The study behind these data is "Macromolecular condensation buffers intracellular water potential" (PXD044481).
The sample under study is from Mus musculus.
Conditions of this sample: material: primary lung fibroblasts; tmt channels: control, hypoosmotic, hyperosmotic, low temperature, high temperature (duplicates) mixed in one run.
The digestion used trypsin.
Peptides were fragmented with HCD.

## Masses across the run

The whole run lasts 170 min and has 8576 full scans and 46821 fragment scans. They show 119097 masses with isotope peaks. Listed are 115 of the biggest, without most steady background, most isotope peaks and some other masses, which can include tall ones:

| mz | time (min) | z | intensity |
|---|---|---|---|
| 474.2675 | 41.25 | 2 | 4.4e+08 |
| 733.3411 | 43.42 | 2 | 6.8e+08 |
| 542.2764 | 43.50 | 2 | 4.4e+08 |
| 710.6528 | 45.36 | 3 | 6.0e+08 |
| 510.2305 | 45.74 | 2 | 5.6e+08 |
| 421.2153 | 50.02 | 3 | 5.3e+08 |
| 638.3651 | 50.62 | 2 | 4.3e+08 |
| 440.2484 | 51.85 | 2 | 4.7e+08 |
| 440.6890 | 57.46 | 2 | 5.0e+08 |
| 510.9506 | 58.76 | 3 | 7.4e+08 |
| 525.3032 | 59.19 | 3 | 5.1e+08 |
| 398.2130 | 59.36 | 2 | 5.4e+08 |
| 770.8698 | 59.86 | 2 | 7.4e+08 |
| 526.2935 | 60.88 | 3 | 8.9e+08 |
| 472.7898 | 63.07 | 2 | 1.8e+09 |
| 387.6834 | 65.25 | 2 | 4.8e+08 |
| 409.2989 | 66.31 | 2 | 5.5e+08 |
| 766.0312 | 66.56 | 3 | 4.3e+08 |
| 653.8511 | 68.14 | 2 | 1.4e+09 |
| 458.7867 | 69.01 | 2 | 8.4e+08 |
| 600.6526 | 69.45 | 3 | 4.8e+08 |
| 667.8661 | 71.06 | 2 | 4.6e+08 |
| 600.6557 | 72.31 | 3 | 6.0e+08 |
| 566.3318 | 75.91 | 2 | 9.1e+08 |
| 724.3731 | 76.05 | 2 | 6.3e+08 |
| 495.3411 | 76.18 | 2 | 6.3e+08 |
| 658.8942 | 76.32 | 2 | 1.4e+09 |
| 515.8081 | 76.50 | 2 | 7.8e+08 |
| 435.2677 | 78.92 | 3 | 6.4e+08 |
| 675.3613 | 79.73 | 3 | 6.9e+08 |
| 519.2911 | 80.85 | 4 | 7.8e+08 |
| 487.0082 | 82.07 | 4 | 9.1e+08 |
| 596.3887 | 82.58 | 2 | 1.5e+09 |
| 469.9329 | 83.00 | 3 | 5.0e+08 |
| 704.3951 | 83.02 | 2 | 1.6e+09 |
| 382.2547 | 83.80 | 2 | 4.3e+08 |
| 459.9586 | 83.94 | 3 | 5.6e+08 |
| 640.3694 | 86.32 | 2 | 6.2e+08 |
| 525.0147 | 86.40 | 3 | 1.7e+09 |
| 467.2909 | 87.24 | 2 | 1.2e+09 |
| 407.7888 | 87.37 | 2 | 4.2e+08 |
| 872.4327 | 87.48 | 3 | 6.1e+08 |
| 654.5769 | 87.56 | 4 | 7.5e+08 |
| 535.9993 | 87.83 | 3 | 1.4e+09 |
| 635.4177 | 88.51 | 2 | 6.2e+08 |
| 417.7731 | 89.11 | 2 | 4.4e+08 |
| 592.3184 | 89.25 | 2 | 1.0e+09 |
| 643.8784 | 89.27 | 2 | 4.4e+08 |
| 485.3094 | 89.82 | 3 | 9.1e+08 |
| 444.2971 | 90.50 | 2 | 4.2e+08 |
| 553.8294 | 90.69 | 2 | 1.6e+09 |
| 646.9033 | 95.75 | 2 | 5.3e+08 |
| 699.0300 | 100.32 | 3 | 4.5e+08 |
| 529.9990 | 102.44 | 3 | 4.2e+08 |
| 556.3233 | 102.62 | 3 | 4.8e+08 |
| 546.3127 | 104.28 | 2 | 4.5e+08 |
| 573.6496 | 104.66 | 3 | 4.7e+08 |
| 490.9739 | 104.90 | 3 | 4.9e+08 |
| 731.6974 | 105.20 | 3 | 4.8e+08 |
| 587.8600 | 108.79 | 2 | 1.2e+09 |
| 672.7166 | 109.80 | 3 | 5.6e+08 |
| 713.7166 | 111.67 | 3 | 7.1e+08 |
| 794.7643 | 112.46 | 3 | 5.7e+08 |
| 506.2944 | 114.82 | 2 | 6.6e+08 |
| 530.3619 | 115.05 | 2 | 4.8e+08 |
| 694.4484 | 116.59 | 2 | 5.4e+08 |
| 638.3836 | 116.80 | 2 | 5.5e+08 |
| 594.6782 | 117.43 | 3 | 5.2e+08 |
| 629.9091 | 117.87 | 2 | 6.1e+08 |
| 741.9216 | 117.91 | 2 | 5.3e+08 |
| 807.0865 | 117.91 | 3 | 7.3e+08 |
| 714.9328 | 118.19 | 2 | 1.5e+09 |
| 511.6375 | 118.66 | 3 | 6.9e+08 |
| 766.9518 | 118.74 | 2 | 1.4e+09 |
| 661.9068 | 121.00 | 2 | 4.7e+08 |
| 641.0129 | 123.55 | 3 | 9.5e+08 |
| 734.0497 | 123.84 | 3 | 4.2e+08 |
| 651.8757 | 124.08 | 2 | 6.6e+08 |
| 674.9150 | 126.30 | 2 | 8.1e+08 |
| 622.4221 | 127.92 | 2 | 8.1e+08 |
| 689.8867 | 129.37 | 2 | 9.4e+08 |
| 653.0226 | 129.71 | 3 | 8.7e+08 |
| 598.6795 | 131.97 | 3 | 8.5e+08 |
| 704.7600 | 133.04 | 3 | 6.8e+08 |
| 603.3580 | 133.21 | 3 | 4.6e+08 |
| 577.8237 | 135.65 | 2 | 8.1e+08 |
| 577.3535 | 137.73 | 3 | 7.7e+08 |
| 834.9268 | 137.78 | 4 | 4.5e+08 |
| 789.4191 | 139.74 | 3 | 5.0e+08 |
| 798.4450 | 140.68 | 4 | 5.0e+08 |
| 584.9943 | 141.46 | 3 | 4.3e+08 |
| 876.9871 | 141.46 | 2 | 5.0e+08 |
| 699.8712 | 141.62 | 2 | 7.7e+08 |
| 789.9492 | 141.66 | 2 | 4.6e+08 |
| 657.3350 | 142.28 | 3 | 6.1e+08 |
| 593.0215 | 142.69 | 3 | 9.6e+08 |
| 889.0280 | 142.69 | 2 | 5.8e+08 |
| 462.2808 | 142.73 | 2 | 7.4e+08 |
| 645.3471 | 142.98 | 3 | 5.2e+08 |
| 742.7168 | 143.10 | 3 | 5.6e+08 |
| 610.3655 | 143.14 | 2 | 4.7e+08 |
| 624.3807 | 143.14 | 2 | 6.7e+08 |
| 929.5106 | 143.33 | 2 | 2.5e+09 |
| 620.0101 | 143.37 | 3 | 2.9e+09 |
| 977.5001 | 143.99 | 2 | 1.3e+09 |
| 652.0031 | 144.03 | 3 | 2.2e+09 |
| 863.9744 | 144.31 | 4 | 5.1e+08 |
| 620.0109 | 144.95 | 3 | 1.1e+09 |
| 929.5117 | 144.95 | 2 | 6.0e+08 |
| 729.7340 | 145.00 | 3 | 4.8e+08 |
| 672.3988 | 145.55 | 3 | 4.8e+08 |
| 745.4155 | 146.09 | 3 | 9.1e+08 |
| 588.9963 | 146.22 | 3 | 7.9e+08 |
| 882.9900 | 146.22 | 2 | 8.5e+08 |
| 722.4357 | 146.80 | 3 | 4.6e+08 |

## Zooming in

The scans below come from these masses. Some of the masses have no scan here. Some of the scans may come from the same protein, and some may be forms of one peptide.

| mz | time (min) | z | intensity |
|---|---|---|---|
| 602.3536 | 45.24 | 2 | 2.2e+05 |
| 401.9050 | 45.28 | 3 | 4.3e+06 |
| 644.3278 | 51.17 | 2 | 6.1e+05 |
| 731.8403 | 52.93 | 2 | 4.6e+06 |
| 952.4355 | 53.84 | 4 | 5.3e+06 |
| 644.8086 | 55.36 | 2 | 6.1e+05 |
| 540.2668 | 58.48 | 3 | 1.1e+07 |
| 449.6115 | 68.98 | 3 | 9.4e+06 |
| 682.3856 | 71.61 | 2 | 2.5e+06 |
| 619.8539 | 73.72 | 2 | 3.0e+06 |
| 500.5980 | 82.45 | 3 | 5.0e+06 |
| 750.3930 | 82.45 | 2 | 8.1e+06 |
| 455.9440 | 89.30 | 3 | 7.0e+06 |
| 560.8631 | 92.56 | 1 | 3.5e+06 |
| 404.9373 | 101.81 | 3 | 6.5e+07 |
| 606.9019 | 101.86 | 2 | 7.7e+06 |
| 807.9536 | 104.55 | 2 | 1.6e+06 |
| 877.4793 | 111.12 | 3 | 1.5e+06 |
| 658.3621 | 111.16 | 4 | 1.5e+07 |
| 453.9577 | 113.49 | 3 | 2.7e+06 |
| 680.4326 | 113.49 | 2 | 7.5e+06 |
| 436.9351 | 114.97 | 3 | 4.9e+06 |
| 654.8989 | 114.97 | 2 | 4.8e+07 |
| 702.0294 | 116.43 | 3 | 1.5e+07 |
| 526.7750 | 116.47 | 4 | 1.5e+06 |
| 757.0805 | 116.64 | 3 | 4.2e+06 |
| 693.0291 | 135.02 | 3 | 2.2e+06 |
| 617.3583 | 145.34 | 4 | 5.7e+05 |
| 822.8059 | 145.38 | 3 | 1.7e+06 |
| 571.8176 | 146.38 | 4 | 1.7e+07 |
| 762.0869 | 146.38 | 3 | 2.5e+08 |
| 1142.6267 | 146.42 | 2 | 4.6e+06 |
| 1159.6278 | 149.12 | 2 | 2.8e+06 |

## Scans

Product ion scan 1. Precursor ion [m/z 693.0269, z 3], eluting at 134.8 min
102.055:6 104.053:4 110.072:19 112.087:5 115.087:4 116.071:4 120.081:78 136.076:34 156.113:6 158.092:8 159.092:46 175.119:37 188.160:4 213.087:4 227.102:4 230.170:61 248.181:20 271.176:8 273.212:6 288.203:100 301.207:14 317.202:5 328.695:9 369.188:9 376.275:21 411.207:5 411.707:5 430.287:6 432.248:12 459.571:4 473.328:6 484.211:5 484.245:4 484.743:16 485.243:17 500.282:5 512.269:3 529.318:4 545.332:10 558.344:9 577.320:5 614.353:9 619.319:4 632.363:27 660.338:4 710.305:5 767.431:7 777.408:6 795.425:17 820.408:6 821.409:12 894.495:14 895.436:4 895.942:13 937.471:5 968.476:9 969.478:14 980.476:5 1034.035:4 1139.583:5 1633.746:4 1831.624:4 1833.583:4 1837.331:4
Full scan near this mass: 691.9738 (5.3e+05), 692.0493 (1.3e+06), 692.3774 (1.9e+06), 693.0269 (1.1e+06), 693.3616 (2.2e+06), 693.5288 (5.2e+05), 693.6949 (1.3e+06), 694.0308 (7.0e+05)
Putative peptide: (tmt)-AMLSYVWPEDRPDLR
Confidence: 0.99
Competing matches: none
Fragment assignments: Imm-E at 102.055 | Imm-M at 104.053 | Imm-R-NH3 at 112.087 | Imm-Y at 136.076 | y1-NH3 at 158.092 | Imm-W at 159.092 | y1 at 175.119 | int. PD at 213.087 | int. PE at 227.102 | cleaved tag at 230.170 | y2-NH3 at 271.176 | a1 at 273.212 | y2 at 288.203 | b1 at 301.207 | y5^2 at 328.695 | int. DRP at 369.188 | b2 at 432.248 | int. DRPD at 484.211 | y4 at 500.282 | b3 at 545.332 | b4-H2O at 614.353 | b4 at 632.363 | int. PEDRPD at 710.305 | a5 at 767.431 | b5-H2O at 777.408 | b5 at 795.425 | b6 at 894.495 | b13^2 at 895.436 | y8-NH3 at 980.476

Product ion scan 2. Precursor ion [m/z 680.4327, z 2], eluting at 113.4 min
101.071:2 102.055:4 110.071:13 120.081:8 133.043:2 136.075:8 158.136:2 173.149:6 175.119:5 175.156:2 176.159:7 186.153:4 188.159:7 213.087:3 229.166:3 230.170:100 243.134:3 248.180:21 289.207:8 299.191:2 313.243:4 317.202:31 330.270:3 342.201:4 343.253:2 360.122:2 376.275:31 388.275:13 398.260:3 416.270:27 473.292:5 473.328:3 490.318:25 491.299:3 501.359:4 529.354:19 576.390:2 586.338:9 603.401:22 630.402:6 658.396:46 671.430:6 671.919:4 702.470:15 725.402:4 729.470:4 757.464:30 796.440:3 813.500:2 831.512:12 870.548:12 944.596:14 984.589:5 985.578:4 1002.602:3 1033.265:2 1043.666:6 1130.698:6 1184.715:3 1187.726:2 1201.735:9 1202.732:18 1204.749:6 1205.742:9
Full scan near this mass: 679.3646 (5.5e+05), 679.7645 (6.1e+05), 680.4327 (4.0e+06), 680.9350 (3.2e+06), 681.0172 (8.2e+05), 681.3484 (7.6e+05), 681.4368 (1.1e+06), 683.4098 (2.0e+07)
Putative peptide: (tmt)-SVLEVINK(tmt)
Confidence: 0.99
Competing matches: none
Fragment assignments: Imm-E at 102.055 | cleaved tag at 230.170 | int. LE at 243.134 | a1 at 289.207 | b1 at 317.202 | int. VLE at 342.201 | y1 at 376.275 | a2 at 388.275 | b2-H2O at 398.260 | b2 at 416.270 | y2-NH3 at 473.292 | y2 at 490.318 | a3 at 501.359 | b3 at 529.354 | y3 at 603.401 | a4 at 630.402 | b4 at 658.396 | parent-H2O^2 at 671.430 | parent-NH3^2 at 671.919 | y4 at 702.470 | a5 at 729.470 | b5 at 757.464 | y5-H2O at 813.500 | y5 at 831.512 | b6 at 870.548 | y6 at 944.596 | b7 at 984.589 | y7 at 1043.666

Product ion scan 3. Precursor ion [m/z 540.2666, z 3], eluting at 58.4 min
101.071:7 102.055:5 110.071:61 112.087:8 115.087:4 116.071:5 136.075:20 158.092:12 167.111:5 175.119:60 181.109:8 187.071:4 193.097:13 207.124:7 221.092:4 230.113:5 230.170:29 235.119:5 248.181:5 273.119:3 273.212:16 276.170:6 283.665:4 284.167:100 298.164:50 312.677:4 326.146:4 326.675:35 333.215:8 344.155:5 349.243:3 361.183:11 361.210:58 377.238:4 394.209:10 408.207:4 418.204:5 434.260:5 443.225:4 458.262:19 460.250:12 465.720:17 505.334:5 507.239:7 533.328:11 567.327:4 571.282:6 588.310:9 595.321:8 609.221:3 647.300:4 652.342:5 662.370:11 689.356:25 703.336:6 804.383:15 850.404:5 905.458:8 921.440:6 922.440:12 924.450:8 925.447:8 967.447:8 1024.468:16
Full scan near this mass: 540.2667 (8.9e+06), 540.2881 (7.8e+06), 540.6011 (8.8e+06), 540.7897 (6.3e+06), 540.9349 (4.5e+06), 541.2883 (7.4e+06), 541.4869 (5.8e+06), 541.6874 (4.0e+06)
Putative peptide: (tmt)-MPHGYDTQVGER
Confidence: 0.99
Competing matches: none
Fragment assignments: Imm-Q at 101.071 | Imm-E at 102.055 | Imm-H at 110.071 | Imm-R-NH3 at 112.087 | Imm-Y at 136.075 | y1-NH3 at 158.092 | y1 at 175.119 | int. GE at 187.071 | int. GY-CO at 193.097 | int. PH-CO at 207.124 | int. GY at 221.092 | int. TQ at 230.113 | cleaved tag at 230.170 | int. PH at 235.119 | b3^2 at 298.164 | b4^2 at 326.675 | a1 at 333.215 | y3-NH3 at 344.155 | y3 at 361.183 | b1 at 361.210 | b5^2 at 408.207 | y4-NH3 at 443.225 | b2 at 458.262 | y4 at 460.250 | b6^2 at 465.720 | b7-H2O^2 at 507.239 | a3 at 567.327 | y5-NH3 at 571.282 | y5 at 588.310 | b3 at 595.321 | b4 at 652.342 | y6 at 689.356 | y7 at 804.383 | y8 at 967.447 | y9 at 1024.468
Likely co-fragmented peptide: (tmt)-FGVEQDR/2 at m/z 540.29, with y3 at 418.204 | b2 at 434.260 | b3 at 533.328 | b4 at 662.370 | y6 at 703.336 | b6 at 905.458

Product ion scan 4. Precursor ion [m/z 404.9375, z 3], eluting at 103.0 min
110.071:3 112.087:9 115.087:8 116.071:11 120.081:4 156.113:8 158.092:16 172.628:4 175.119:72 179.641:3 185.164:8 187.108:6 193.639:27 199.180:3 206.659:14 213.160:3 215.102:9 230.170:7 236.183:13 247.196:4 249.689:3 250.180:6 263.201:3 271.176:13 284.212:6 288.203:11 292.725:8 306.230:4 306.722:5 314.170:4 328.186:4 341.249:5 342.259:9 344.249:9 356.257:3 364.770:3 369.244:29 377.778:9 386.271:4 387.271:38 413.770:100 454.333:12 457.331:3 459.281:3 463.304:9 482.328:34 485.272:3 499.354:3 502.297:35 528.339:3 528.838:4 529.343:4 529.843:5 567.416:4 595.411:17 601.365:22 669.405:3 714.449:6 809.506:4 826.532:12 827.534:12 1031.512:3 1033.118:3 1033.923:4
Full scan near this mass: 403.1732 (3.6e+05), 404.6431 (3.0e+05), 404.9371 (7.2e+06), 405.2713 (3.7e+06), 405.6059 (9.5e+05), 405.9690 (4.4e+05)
Putative peptide: (tmt)-RLIVDVIR
Confidence: 0.99
Competing matches: none
Fragment assignments: Imm-R-NH3 at 112.087 | y1-NH3 at 158.092 | y1 at 175.119 | int. IV-CO at 185.164 | int. VD-CO at 187.108 | b1^2 at 193.639 | int. IV at 213.160 | int. VD at 215.102 | cleaved tag at 230.170 | b2^2 at 250.180 | y2-NH3 at 271.176 | y2 at 288.203 | b3^2 at 306.722 | int. VDV at 314.170 | int. IVD at 328.186 | b4^2 at 356.257 | b1 at 386.271 | y3 at 387.271 | b5^2 at 413.770 | b6^2 at 463.304 | b2-NH3 at 482.328 | y4-NH3 at 485.272 | b2 at 499.354 | y4 at 502.297 | b3-NH3 at 595.411 | y5 at 601.365 | y6 at 714.449 | b5-NH3 at 809.506 | b5 at 826.532 | y7 at 827.534

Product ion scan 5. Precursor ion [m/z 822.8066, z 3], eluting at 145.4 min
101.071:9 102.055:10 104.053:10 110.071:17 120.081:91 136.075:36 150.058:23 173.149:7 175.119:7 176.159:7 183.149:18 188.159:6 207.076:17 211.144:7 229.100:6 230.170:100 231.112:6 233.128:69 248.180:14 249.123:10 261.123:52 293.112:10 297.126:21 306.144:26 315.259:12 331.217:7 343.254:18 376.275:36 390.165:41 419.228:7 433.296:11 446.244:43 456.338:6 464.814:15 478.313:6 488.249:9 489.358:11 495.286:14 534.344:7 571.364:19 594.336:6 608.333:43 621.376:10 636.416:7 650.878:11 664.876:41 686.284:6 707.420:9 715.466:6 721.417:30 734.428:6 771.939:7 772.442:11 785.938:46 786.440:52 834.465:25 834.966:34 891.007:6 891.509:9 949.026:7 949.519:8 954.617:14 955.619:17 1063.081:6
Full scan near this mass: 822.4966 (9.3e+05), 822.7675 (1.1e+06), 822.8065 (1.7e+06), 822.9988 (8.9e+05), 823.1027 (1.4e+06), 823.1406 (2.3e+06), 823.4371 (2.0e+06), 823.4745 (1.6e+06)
Putative peptide: (tmt)-IIDYSQMDELALLSLRK(tmt)
Confidence: 0.90
Competing matches: none
Fragment assignments: Imm-Q at 101.071 | Imm-E at 102.055 | Imm-M at 104.053 | Imm-Y at 136.075 | cleaved tag at 230.170 | a1 at 315.259 | b1 at 343.254 | y1 at 376.275 | b2 at 456.338 | b3 at 571.364 | y9^2 at 636.416 | y4-NH3 at 715.466 | b4 at 734.428 | b6 at 949.519

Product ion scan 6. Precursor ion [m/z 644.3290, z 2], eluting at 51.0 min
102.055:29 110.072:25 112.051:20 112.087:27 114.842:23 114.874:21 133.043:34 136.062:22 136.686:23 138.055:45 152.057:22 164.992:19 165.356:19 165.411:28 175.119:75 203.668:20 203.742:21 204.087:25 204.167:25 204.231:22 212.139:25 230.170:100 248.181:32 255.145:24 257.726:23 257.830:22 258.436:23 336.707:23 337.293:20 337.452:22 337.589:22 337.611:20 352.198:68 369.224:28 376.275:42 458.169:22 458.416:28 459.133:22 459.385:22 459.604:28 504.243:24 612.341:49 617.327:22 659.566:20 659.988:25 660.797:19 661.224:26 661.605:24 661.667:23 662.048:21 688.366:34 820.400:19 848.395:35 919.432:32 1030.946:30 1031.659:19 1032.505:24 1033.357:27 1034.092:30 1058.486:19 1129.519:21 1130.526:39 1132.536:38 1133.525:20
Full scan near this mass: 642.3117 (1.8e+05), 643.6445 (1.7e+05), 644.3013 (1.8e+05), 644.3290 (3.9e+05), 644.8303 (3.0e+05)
Putative peptide: (tmt)-C(cam)NLAC(cam)APPR
Confidence: 0.99
Competing matches: none
Fragment assignments: Imm-R-NH3 at 112.087 | Imm-C(cam) at 133.043 | y1 at 175.119 | cleaved tag at 230.170 | y2-NH3 at 255.145 | y3-NH3 at 352.198 | y3 at 369.224 | b2 at 504.243 | b3 at 617.327 | b4 at 688.366 | a5 at 820.400 | b5 at 848.395 | b6 at 919.432

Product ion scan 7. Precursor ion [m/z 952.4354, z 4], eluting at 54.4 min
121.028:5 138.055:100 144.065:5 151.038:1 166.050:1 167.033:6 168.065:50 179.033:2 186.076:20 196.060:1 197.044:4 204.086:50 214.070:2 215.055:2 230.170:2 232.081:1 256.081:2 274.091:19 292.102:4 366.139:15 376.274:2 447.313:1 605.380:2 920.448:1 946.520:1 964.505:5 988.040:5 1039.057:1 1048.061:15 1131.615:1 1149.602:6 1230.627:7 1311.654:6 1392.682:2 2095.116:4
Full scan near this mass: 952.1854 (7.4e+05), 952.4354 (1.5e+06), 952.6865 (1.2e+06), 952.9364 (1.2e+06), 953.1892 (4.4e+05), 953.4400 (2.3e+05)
Putative peptide: (tmt)-RN(HexNAc4Hex5NeuAc1)VTLDC(cam)AQGTAK(tmt) selected as M+1
Confidence: 0.90
Competing matches: none
Fragment assignments: ox HexNAc fragment at 138.055 | ox HexNAc fragment at 144.065 | ox HexNAc-2H2O at 168.065 | ox HexNAc-H2O at 186.076 | ox HexNAc at 204.086 | cleaved tag at 230.170 | ox NeuAc-H2O at 274.091 | ox NeuAc at 292.102 | ox HexHexNAc at 366.139 | y1 at 376.274 | y2 at 447.313 | y4 at 605.380 | Y0^2 at 946.520 | y7 at 964.505 | Y1^2 at 1048.061 | Y2^2 at 1149.602 | Y3^2 at 1230.627 | Y4^2 at 1311.654 | Y5^2 at 1392.682 | Y1 at 2095.116

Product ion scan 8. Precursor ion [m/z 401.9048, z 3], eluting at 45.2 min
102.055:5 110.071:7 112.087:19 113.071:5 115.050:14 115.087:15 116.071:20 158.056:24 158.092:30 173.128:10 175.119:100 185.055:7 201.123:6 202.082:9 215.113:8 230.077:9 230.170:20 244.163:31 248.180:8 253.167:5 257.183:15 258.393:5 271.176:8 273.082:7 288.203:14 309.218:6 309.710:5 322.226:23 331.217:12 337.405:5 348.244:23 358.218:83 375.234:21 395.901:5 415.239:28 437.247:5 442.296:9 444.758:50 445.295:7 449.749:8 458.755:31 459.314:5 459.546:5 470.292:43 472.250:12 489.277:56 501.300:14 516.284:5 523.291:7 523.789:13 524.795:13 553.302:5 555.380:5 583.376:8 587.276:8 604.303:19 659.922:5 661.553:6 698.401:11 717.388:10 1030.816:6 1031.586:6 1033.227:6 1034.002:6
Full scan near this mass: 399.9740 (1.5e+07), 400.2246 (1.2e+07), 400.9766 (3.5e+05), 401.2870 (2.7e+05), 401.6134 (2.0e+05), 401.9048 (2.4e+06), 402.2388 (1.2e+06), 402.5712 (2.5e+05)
Putative peptide: (tmt)-TRLDNSIR
Confidence: 0.99
Competing matches: none
Fragment assignments: Imm-R-NH3 at 112.087 | y1-NH3 at 158.092 | int. SI-CO at 173.128 | y1 at 175.119 | int. SI at 201.123 | int. NS at 202.082 | int. DN at 230.077 | cleaved tag at 230.170 | b2^2 at 244.163 | y2-NH3 at 271.176 | y2 at 288.203 | b1 at 331.217 | b4^2 at 358.218 | y3 at 375.234 | parent-H2O^3 at 395.901 | b5^2 at 415.239 | y7^2 at 437.247 | b6-H2O^2 at 449.749 | b6^2 at 458.755 | b2-NH3 at 470.292 | y4-NH3 at 472.250 | y4 at 489.277 | b3-NH3 at 583.376 | y5-NH3 at 587.276 | y5 at 604.303 | b4-NH3 at 698.401 | y6 at 717.388

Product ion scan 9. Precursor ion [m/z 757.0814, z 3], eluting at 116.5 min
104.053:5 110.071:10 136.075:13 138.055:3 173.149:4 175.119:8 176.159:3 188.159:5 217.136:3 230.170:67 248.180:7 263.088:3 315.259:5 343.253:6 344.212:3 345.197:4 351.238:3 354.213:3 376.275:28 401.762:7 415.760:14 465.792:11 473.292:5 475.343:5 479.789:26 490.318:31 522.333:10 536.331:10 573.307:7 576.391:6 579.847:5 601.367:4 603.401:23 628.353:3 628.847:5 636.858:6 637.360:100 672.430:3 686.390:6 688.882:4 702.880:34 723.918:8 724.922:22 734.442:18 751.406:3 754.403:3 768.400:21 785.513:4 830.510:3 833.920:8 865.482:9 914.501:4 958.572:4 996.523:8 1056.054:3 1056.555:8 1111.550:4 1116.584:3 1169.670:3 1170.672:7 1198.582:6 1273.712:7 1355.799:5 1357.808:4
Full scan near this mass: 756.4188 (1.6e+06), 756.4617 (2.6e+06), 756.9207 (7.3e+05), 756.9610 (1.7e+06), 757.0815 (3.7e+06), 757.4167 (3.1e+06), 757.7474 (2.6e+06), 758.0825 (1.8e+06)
Putative peptide: (tmt)-NK(tmt)EQLSDMMMINK(tmt)
Confidence: 0.99
Competing matches: none
Fragment assignments: Imm-M at 104.053 | cleaved tag at 230.170 | int. MM at 263.088 | b1 at 344.212 | b2^2 at 351.238 | y1 at 376.275 | b3^2 at 415.760 | y2-NH3 at 473.292 | b4^2 at 479.789 | y2 at 490.318 | b5^2 at 536.331 | b6^2 at 579.847 | y3 at 603.401 | b7-H2O^2 at 628.353 | b7-NH3^2 at 628.847 | b7^2 at 637.360 | b8^2 at 702.880 | y4 at 734.442 | parent-NH3^3 at 751.406 | b9^2 at 768.400 | b3 at 830.510 | b10^2 at 833.920 | y5 at 865.482 | b4 at 958.572 | y6 at 996.523 | y7 at 1111.550 | y8 at 1198.582 | b7 at 1273.712

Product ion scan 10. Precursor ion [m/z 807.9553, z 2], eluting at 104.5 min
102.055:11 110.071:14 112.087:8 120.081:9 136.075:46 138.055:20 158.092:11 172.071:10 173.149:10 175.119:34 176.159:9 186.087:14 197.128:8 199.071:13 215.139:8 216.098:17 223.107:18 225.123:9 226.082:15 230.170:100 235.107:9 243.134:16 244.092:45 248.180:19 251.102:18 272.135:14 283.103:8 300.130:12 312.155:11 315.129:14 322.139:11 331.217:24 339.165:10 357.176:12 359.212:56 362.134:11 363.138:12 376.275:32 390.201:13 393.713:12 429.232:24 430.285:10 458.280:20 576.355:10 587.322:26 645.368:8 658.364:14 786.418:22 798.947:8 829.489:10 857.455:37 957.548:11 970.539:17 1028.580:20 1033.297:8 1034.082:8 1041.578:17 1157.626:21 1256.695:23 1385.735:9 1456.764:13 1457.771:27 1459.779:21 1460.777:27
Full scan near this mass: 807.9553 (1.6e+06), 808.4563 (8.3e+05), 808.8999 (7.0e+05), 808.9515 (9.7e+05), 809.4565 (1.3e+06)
Putative peptide: (tmt)-EVEAQALALATNR
Confidence: 0.99
Competing matches: none
Fragment assignments: Imm-E at 102.055 | Imm-R-NH3 at 112.087 | y1-NH3 at 158.092 | y1 at 175.119 | cleaved tag at 230.170 | y2-NH3 at 272.135 | a1 at 331.217 | b1 at 359.212 | a2 at 430.285 | b2 at 458.280 | b3 at 587.322 | y6 at 645.368 | b4 at 658.364 | b5 at 786.418 | parent-H2O^2 at 798.947 | y8 at 829.489 | b6 at 857.455 | y9 at 957.548 | b7 at 970.539 | y10 at 1028.580 | b8 at 1041.578 | y11 at 1157.626 | y12 at 1256.695

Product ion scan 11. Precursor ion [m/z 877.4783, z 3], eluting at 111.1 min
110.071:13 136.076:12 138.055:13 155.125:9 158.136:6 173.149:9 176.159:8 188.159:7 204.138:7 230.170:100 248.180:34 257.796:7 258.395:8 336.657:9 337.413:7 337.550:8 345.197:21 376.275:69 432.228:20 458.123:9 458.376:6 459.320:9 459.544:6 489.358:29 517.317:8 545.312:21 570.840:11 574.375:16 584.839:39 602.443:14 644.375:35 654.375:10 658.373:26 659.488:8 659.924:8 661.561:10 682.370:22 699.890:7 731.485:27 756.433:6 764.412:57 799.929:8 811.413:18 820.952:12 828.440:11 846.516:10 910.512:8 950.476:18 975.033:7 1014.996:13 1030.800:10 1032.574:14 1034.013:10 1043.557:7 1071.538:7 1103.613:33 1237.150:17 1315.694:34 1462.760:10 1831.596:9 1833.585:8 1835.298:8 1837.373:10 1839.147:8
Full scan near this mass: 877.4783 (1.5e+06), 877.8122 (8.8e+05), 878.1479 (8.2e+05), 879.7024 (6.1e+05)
Putative peptide: (tmt)-DSLHEK(tmt)FPDAGEDELLK(tmt)
Confidence: 0.99
Competing matches: none
Fragment assignments: Imm-H at 110.071 | cleaved tag at 230.170 | b1 at 345.197 | y1 at 376.275 | b2 at 432.228 | y2 at 489.358 | a3 at 517.317 | b3 at 545.312 | b6^2 at 584.839 | y3 at 602.443 | a4 at 654.375 | b7^2 at 658.373 | b4 at 682.370 | y4 at 731.485 | b9^2 at 764.412 | b10^2 at 799.929 | b5 at 811.413 | b11^2 at 828.440 | y5 at 846.516 | y12^2 at 910.512 | b13^2 at 950.476 | y13^2 at 975.033 | b14^2 at 1014.996 | y7 at 1032.574 | y14^2 at 1043.557 | b15^2 at 1071.538 | y8 at 1103.613 | y10 at 1315.694 | y11 at 1462.760

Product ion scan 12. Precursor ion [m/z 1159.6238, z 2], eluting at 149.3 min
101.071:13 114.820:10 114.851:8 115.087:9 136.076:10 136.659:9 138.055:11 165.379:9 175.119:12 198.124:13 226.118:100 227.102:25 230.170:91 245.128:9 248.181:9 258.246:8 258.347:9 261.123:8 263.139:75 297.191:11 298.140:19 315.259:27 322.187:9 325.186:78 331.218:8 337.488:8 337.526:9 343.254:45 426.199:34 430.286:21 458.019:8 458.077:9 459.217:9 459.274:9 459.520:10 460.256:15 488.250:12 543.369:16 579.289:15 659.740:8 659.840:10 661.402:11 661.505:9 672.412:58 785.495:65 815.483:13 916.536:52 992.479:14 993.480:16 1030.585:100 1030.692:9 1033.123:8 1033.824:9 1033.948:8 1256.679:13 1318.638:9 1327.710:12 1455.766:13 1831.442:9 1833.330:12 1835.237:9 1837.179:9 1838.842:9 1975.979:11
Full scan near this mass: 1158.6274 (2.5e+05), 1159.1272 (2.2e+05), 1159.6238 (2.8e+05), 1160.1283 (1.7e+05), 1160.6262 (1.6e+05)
Putative peptide: (tmt)-TVLELMNPEAQLPQVYPF
Confidence: 0.90
Competing matches: none
Fragment assignments: Imm-Q at 101.071 | Imm-Y at 136.076 | cleaved tag at 230.170 | y2-H2O at 245.128 | y2 at 263.139 | int. PEA at 298.140 | int. PQV at 325.186 | b1 at 331.218 | y3 at 426.199 | b2 at 430.286 | int. PQVY at 488.250 | b3 at 543.369 | b4 at 672.412 | b5 at 785.495 | b6 at 916.536 | b7 at 1030.585 | b9 at 1256.679 | b10 at 1327.710 | b11 at 1455.766

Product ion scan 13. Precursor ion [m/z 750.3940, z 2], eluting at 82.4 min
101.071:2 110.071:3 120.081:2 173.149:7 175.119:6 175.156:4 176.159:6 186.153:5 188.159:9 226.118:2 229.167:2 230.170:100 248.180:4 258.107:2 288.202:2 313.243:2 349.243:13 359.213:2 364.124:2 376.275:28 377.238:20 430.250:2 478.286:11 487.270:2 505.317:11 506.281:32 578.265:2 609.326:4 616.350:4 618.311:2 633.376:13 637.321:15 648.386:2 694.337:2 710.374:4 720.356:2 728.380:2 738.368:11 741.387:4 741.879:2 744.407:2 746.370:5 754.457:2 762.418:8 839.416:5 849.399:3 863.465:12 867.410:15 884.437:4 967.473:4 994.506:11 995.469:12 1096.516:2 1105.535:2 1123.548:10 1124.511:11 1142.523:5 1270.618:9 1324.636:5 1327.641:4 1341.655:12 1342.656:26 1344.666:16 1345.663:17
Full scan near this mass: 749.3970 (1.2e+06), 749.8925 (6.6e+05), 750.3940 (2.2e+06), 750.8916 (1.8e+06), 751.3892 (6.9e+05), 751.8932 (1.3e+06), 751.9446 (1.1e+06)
Putative peptide: (tmt)-FEMTEQEK(tmt)
Confidence: 0.99
Competing matches: none
Fragment assignments: Imm-Q at 101.071 | Imm-F at 120.081 | cleaved tag at 230.170 | int. EQ at 258.107 | a1 at 349.243 | y1 at 376.275 | b1 at 377.238 | a2 at 478.286 | y2 at 505.317 | b2 at 506.281 | a3 at 609.326 | y3-NH3 at 616.350 | y3 at 633.376 | b3 at 637.321 | a4 at 710.374 | b4-H2O at 720.356 | b4 at 738.368 | parent-H2O^2 at 741.387 | parent-NH3^2 at 741.879 | y4-H2O at 744.407 | y4 at 762.418 | a5 at 839.416 | b5-H2O at 849.399 | y5 at 863.465 | b5 at 867.410 | a6 at 967.473 | y6 at 994.506 | b6 at 995.469 | a7 at 1096.516 | y7-H2O at 1105.535 | y7 at 1123.548 | b7 at 1124.511
Likely co-fragmented peptide: (tmt)-EAGMQPQLQIR/2 at m/z 750.42, with y1 at 175.119 | y2 at 288.202 | b2 at 430.250 | b3 at 487.270 | b4 at 618.311 | b5 at 746.370 | y6 at 754.457

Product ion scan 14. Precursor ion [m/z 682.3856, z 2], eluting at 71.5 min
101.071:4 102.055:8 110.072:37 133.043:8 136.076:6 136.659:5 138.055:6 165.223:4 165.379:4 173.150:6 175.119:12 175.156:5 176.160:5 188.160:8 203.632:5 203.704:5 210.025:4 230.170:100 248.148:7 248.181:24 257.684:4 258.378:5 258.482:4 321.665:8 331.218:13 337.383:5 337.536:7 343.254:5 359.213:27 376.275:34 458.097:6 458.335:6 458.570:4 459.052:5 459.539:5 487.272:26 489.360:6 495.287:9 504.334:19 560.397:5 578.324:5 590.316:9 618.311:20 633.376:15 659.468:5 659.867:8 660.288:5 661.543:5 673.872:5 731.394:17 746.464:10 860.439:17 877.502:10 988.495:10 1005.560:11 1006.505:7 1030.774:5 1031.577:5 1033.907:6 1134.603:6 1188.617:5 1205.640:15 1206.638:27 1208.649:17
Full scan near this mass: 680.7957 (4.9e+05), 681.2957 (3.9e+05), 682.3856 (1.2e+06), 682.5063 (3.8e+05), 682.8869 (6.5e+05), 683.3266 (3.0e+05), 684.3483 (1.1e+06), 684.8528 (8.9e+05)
Putative peptide: (tmt)-EQMLEQK(tmt)
Confidence: 0.99
Competing matches: none
Fragment assignments: Imm-Q at 101.071 | Imm-E at 102.055 | cleaved tag at 230.170 | a1 at 331.218 | b1 at 359.213 | y1 at 376.275 | b2 at 487.272 | y2 at 504.334 | a3 at 590.316 | b3 at 618.311 | y3 at 633.376 | parent-NH3^2 at 673.872 | b4 at 731.394 | y4 at 746.464 | b5 at 860.439 | y5 at 877.502 | b6 at 988.495 | y6 at 1005.560

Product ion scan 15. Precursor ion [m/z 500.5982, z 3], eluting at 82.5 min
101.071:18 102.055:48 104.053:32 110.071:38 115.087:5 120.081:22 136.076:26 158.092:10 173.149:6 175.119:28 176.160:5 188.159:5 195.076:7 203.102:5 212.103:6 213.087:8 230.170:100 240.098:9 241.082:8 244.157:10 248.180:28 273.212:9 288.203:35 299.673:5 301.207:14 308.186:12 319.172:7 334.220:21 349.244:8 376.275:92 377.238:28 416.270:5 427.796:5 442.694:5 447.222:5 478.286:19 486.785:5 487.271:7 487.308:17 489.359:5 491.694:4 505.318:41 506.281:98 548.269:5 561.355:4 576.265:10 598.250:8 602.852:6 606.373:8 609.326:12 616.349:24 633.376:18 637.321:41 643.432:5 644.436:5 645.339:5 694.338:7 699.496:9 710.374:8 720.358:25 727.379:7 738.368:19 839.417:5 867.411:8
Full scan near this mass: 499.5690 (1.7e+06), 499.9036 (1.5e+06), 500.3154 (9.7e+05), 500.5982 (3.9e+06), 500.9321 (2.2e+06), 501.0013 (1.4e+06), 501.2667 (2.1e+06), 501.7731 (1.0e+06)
Same neutral mass as scan 13, in a different charge state and at about the same time. Recurring here: that scan's b1, b2, b3, b4, b5, y1, y2 and y3.
Putative peptide: (tmt)-FEMTEQEK(tmt)
Confidence: 0.99
Competing matches: none
Fragment assignments: Imm-Q at 101.071 | Imm-E at 102.055 | Imm-M at 104.053 | Imm-F at 120.081 | cleaved tag at 230.170 | y2-H2O^2 at 244.157 | y3-H2O^2 at 308.186 | a1 at 349.244 | y1 at 376.275 | b1 at 377.238 | a2 at 478.286 | y2-H2O at 487.308 | y2 at 505.318 | b2 at 506.281 | a3 at 609.326 | y3-NH3 at 616.349 | y3 at 633.376 | b3 at 637.321 | a4 at 710.374 | b4-H2O at 720.358 | b4 at 738.368 | a5 at 839.417 | b5 at 867.411

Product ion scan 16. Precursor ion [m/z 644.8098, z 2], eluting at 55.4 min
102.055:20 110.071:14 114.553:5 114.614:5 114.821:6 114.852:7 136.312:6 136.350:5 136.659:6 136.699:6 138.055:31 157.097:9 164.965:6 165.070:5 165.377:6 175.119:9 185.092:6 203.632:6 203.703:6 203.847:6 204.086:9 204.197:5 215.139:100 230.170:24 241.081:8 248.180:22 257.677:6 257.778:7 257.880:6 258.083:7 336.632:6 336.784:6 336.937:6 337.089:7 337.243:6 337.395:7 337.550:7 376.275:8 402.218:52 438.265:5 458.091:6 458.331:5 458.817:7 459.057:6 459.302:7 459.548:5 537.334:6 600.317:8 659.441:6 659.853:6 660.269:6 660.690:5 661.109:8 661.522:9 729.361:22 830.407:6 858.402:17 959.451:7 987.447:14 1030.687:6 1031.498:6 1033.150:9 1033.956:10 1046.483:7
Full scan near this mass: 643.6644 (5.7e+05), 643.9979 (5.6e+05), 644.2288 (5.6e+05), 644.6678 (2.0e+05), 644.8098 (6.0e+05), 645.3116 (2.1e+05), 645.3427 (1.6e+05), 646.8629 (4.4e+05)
Putative peptide: (tmt)-GDPTEEESPV
Confidence: 0.99
Competing matches: none
Fragment assignments: Imm-E at 102.055 | y2 at 215.139 | cleaved tag at 230.170 | b2 at 402.218 | b4 at 600.317 | b5 at 729.361 | a6 at 830.407 | b6 at 858.402 | a7 at 959.451 | b7 at 987.447

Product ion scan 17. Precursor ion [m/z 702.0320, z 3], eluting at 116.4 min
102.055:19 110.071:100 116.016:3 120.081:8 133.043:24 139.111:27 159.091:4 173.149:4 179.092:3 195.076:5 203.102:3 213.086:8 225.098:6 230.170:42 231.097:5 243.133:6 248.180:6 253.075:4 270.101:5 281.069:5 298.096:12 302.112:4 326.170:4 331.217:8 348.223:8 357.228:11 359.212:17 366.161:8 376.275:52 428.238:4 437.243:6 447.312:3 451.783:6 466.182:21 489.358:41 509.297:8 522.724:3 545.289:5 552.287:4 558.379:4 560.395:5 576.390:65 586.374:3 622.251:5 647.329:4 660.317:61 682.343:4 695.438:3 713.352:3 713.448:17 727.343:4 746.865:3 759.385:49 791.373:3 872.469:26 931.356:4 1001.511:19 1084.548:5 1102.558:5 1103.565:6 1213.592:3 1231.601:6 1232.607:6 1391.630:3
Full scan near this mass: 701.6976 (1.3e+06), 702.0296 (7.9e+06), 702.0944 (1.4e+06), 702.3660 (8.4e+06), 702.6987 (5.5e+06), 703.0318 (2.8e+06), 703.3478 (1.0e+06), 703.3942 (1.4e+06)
Putative peptide: (tmt)-EWDVLETEC(cam)HSLK(tmt)
Confidence: 0.99
Competing matches: none
Fragment assignments: Imm-E at 102.055 | Imm-H at 110.071 | Imm-C(cam) at 133.043 | Imm-W at 159.091 | int. ET-CO at 203.102 | int. ET-H2O at 213.086 | int. HS at 225.098 | cleaved tag at 230.170 | int. ET at 231.097 | int. LE at 243.133 | int. C(cam)H-CO at 270.101 | int. C(cam)H at 298.096 | int. WD at 302.112 | a1 at 331.217 | y4-H2O^2 at 348.223 | y4^2 at 357.228 | b1 at 359.212 | y1 at 376.275 | y5-H2O^2 at 428.238 | y5^2 at 437.243 | y2 at 489.358 | b2 at 545.289 | y7^2 at 552.287 | y3-H2O at 558.379 | y3 at 576.390 | b3 at 660.317 | y4-H2O at 695.438 | y4 at 713.448 | b4 at 759.385 | b5 at 872.469 | b6 at 1001.511 | b7-H2O at 1084.548 | b7 at 1102.558 | y7 at 1103.565 | b8-H2O at 1213.592 | b8 at 1231.601 | y8 at 1232.607 | b9 at 1391.630

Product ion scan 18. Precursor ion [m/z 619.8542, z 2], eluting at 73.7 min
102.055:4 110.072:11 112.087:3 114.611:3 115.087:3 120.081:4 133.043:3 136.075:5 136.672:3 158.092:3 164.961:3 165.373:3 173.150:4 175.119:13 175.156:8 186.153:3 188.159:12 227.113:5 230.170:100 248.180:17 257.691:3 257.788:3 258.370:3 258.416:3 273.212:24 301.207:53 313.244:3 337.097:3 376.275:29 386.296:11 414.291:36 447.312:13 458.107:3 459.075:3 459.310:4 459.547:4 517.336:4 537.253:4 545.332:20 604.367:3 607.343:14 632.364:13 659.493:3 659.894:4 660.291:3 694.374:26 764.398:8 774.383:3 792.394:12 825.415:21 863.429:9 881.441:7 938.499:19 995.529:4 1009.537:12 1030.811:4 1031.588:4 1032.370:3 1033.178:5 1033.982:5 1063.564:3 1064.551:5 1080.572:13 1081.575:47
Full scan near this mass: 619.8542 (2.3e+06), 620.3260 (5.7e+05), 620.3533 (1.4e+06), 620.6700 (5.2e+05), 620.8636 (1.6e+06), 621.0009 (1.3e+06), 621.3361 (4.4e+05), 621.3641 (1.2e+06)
Putative peptide: (tmt)-ALMSC(cam)AK(tmt)
Confidence: 0.99
Competing matches: none
Fragment assignments: Imm-C(cam) at 133.043 | cleaved tag at 230.170 | a1 at 273.212 | b1 at 301.207 | y1 at 376.275 | a2 at 386.296 | b2 at 414.291 | y2 at 447.312 | a3 at 517.336 | b3 at 545.332 | a4 at 604.367 | y3 at 607.343 | b4 at 632.364 | y4 at 694.374 | a5 at 764.398 | b5-H2O at 774.383 | b5 at 792.394 | y5 at 825.415 | b6 at 863.429 | y6 at 938.499

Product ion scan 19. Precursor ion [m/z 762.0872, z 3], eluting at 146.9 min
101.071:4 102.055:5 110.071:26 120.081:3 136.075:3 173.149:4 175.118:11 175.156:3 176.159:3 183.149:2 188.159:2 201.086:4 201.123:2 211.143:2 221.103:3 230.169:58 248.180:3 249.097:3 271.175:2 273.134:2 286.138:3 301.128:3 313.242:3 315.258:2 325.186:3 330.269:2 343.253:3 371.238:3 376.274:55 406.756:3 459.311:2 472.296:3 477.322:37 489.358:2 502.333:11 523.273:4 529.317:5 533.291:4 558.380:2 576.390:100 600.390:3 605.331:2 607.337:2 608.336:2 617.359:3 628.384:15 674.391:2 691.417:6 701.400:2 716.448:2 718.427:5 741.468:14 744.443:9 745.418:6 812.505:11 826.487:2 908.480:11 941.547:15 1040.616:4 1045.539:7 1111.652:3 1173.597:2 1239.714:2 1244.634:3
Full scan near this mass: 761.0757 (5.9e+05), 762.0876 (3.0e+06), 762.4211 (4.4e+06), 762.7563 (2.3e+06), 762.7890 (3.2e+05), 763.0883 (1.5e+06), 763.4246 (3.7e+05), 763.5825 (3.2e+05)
Putative peptide: (tmt)-LEGVLAEVAQHYQDTLIR
Confidence: 0.99
Competing matches: none
Fragment assignments: Imm-Q at 101.071 | Imm-E at 102.055 | Imm-H at 110.071 | Imm-Y at 136.075 | y1 at 175.118 | cleaved tag at 230.169 | y2-NH3 at 271.175 | int. EGV at 286.138 | a1 at 315.258 | b1 at 343.253 | b2 at 472.296 | y4 at 502.333 | y8^2 at 523.273 | b3 at 529.317 | a4 at 600.390 | y5 at 617.359 | b4 at 628.384 | b5 at 741.468 | y6 at 745.418 | b6 at 812.505 | y7 at 908.480 | b7 at 941.547 | b8 at 1040.616 | y8 at 1045.539 | b9 at 1111.652 | y9 at 1173.597 | b10 at 1239.714 | y10 at 1244.634

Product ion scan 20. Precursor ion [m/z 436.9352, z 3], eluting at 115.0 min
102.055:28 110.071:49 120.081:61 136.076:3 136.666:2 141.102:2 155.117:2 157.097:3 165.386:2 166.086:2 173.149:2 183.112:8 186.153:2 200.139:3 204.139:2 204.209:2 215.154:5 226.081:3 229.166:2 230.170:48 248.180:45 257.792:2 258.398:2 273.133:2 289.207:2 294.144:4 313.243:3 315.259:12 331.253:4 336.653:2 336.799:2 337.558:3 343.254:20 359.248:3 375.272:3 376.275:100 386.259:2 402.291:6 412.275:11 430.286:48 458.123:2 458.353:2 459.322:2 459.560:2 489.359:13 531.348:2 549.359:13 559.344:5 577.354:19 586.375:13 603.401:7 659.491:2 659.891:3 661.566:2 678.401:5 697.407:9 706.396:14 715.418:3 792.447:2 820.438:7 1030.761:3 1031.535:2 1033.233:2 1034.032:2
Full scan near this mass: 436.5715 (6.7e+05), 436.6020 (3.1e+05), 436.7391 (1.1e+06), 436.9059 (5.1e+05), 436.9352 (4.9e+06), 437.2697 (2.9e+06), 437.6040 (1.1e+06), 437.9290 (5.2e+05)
Putative peptide: (tmt)-ISFENLK(tmt)
Confidence: 0.99
Competing matches: none
Fragment assignments: Imm-E at 102.055 | Imm-F at 120.081 | cleaved tag at 230.170 | a1 at 315.259 | b1 at 343.254 | y1-NH3 at 359.248 | y1 at 376.275 | a2 at 402.291 | b2-H2O at 412.275 | b2 at 430.286 | y2 at 489.359 | a3 at 549.359 | b3-H2O at 559.344 | b3 at 577.354 | y3-NH3 at 586.375 | y3 at 603.401 | a4 at 678.401 | b4 at 706.396 | y4-NH3 at 715.418 | a5 at 792.447 | b5 at 820.438

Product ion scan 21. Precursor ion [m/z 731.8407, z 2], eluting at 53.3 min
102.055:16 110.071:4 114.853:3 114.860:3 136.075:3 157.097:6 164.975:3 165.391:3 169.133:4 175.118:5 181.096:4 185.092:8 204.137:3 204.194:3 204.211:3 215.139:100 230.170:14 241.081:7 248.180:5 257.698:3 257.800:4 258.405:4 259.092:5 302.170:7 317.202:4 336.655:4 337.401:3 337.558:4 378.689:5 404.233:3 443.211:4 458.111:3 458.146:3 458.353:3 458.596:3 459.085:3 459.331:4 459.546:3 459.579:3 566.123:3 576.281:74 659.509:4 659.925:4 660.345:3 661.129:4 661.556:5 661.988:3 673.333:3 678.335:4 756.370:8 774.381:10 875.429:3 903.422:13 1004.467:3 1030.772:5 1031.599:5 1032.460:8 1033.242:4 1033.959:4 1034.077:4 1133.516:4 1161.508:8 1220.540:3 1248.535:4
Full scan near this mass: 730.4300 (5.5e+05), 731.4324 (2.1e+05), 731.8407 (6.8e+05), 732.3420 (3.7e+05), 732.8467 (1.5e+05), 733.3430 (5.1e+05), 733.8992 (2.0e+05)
Relative to scan 16, this peptide measures about 174.06 Da heavier. The peaks in common include that scan's y2. Shifted by that mass: scan 16's b2 to 576.281 (b4 here), b4 to 774.381 (b6 here), b5 to 903.422 (b7 here), b6 to 1032.460 (b8 here), b7 to 1161.508 (b9 here).
Putative peptide: (tmt)-SSGDPTEEESPV
Confidence: 0.99
Competing matches: none
Fragment assignments: Imm-E at 102.055 | int. SP-CO at 157.097 | int. SP at 185.092 | y2 at 215.139 | cleaved tag at 230.170 | int. EE-H2O at 241.081 | int. EE at 259.092 | y3 at 302.170 | b1 at 317.202 | b2 at 404.233 | b4 at 576.281 | b5 at 673.333 | b6-H2O at 756.370 | b6 at 774.381 | a7 at 875.429 | b7 at 903.422 | a8 at 1004.467 | b8 at 1032.460 | a9 at 1133.516 | b9 at 1161.508 | a10 at 1220.540 | b10 at 1248.535

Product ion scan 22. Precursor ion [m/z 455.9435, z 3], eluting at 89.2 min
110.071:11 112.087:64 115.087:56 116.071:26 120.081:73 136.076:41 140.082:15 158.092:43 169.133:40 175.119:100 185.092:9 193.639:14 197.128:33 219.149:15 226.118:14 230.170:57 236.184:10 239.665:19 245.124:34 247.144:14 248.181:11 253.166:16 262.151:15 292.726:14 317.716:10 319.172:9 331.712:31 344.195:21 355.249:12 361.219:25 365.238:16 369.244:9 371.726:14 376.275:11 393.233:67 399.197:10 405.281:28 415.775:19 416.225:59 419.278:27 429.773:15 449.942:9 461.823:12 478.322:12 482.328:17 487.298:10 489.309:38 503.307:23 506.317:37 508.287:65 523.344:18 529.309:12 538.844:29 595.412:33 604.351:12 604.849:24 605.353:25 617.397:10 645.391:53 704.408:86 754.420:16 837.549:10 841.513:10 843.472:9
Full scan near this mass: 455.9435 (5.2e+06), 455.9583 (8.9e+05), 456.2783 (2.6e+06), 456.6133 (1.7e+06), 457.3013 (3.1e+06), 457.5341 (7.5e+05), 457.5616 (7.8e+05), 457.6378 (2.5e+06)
Putative peptide: (tmt)-YIRPVFVSR
Confidence: 0.99
Competing matches: none
Fragment assignments: Imm-R-NH3 at 112.087 | Imm-F at 120.081 | Imm-Y at 136.076 | y1-NH3 at 158.092 | int. PV-CO at 169.133 | y1 at 175.119 | int. PV at 197.128 | int. VF-CO at 219.149 | cleaved tag at 230.170 | y2-NH3 at 245.124 | int. VF at 247.144 | y2 at 262.151 | b3^2 at 331.712 | y3-NH3 at 344.195 | y3 at 361.219 | a1 at 365.238 | b4-NH3^2 at 371.726 | b1 at 393.233 | b5^2 at 429.773 | parent-H2O^3 at 449.942 | a2 at 478.322 | y8^2 at 487.298 | b6^2 at 503.307 | b2 at 506.317 | y4 at 508.287 | b3-NH3 at 645.391 | y6 at 704.408 | b5-NH3 at 841.513

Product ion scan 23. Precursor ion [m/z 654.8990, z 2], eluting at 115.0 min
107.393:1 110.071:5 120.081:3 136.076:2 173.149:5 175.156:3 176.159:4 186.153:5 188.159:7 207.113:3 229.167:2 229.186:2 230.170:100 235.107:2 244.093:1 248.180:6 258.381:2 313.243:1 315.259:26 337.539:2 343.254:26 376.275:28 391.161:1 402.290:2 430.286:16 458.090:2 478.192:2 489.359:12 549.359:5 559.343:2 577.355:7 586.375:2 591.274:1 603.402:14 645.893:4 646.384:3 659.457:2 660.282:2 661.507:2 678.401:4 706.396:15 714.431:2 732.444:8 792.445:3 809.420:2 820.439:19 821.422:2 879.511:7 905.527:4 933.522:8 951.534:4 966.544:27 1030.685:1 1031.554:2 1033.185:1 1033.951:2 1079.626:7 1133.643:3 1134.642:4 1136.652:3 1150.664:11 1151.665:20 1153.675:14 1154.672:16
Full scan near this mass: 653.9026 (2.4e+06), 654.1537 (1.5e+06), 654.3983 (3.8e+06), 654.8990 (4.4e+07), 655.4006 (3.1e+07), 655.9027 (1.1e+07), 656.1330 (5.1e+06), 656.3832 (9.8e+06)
The same neutral mass as scan 20, at another charge and at about the same time. Shared peaks include scan 20's b1, b2, b3, b4, b5, y1, y2 and y3.
Putative peptide: (tmt)-ISFENLK(tmt)
Confidence: 0.99
Competing matches: none
Fragment assignments: Imm-F at 120.081 | int. SF-CO at 207.113 | cleaved tag at 230.170 | int. SF at 235.107 | int. EN at 244.093 | a1 at 315.259 | b1 at 343.254 | y1 at 376.275 | int. FEN at 391.161 | a2 at 402.290 | b2 at 430.286 | int. SFEN at 478.192 | y2 at 489.359 | a3 at 549.359 | b3-H2O at 559.343 | b3 at 577.355 | y3-NH3 at 586.375 | y3 at 603.402 | parent-H2O^2 at 645.893 | parent-NH3^2 at 646.384 | a4 at 678.401 | b4 at 706.396 | y4-H2O at 714.431 | y4 at 732.444 | a5 at 792.445 | b5 at 820.439 | y5 at 879.511 | a6 at 905.527 | b6 at 933.522 | y6 at 966.544

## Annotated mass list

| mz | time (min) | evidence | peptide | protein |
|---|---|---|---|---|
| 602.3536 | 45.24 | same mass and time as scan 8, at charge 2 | (tmt)-TRLDNSIR | Iqgap1 |
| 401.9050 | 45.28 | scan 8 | (tmt)-TRLDNSIR | Iqgap1 |
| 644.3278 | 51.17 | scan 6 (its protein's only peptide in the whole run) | (tmt)-C(cam)NLAC(cam)APPR | Bag6 (rests on one peptide) |
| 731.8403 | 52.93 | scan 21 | (tmt)-SSGDPTEEESPV | Slc16a1 |
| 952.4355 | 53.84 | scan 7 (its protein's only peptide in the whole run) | (tmt)-RN(HexNAc4Hex5NeuAc1)VTLDC(cam)AQGTAK(tmt) selected as M+1 | Itga7 (rests on one peptide) |
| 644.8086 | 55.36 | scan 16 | (tmt)-GDPTEEESPV | Slc16a1 |
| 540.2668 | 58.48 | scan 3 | (tmt)-MPHGYDTQVGER | Abcb7 |
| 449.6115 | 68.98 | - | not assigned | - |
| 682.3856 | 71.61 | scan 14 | (tmt)-EQMLEQK(tmt) | Slmap |
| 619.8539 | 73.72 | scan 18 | (tmt)-ALMSC(cam)AK(tmt) | Akr1b1 |
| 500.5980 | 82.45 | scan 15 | (tmt)-FEMTEQEK(tmt) | Slmap |
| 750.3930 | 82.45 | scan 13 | (tmt)-FEMTEQEK(tmt) | Slmap |
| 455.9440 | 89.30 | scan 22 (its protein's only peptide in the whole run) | (tmt)-YIRPVFVSR | Lpcat1 (rests on one peptide) |
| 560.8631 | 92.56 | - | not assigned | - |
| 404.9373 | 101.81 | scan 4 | (tmt)-RLIVDVIR | Iqgap1 |
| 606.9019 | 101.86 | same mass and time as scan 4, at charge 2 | (tmt)-RLIVDVIR | Iqgap1 |
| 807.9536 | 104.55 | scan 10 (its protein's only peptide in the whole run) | (tmt)-EVEAQALALATNR | Nop9 (rests on one peptide) |
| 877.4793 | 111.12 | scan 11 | (tmt)-DSLHEK(tmt)FPDAGEDELLK(tmt) | Iqgap1 |
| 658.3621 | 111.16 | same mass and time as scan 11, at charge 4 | (tmt)-DSLHEK(tmt)FPDAGEDELLK(tmt) | Iqgap1 |
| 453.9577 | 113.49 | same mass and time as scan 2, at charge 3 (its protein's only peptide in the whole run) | (tmt)-SVLEVINK(tmt) | Plcl1 (rests on one peptide) |
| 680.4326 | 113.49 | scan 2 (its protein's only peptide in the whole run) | (tmt)-SVLEVINK(tmt) | Plcl1 (rests on one peptide) |
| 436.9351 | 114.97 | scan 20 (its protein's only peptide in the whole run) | (tmt)-ISFENLK(tmt) | Cul5 (rests on one peptide) |
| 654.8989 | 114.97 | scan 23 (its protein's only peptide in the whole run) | (tmt)-ISFENLK(tmt) | Cul5 (rests on one peptide) |
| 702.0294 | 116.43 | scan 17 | (tmt)-EWDVLETEC(cam)HSLK(tmt) | Slmap |
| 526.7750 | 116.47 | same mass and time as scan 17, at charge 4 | (tmt)-EWDVLETEC(cam)HSLK(tmt) | Slmap |
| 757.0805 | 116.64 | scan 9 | (tmt)-NK(tmt)EQLSDMMMINK(tmt) | Iqgap1 |
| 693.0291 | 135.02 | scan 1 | (tmt)-AMLSYVWPEDRPDLR | Abcb7 |
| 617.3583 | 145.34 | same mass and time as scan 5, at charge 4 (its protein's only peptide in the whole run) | (tmt)-IIDYSQMDELALLSLRK(tmt) | Pdcd11 (rests on one peptide) |
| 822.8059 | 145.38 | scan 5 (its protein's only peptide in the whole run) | (tmt)-IIDYSQMDELALLSLRK(tmt) | Pdcd11 (rests on one peptide) |
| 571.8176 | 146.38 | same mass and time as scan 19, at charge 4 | (tmt)-LEGVLAEVAQHYQDTLIR | Iqgap1 |
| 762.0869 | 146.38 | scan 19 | (tmt)-LEGVLAEVAQHYQDTLIR | Iqgap1 |
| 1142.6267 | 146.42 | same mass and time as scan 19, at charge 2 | (tmt)-LEGVLAEVAQHYQDTLIR | Iqgap1 |
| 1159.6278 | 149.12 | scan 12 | (tmt)-TVLELMNPEAQLPQVYPF | Iqgap1 |

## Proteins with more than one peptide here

- Scans 1 and 3: 2 peptides of Iron-sulfur clusters transporter ABCB7, mitochondrial (Abcb7, Q61102). These scans cover residues 123-137 and 594-605 of its 752 residues.
- Scans 4, 8, 9, 11, 12 and 19: 6 peptides of Ras GTPase-activating-like protein IQGAP1 (Iqgap1, Q9JKF1). These scans cover residues 407-424, 568-585, 941-953, 1129-1136, 1169-1185 and 1390-1397 of its 1657 residues.
- Scans 13, 14, 15 and 17: 3 peptides of Sarcolemmal membrane-associated protein (Slmap, Q3URD3). These scans cover residues 179-185, 682-694 and 785-792 of its 845 residues.
- Scans 16 and 21: 2 peptides of Monocarboxylate transporter 1 (Slc16a1, P53986). These scans cover residues 482-493 of its 493 residues.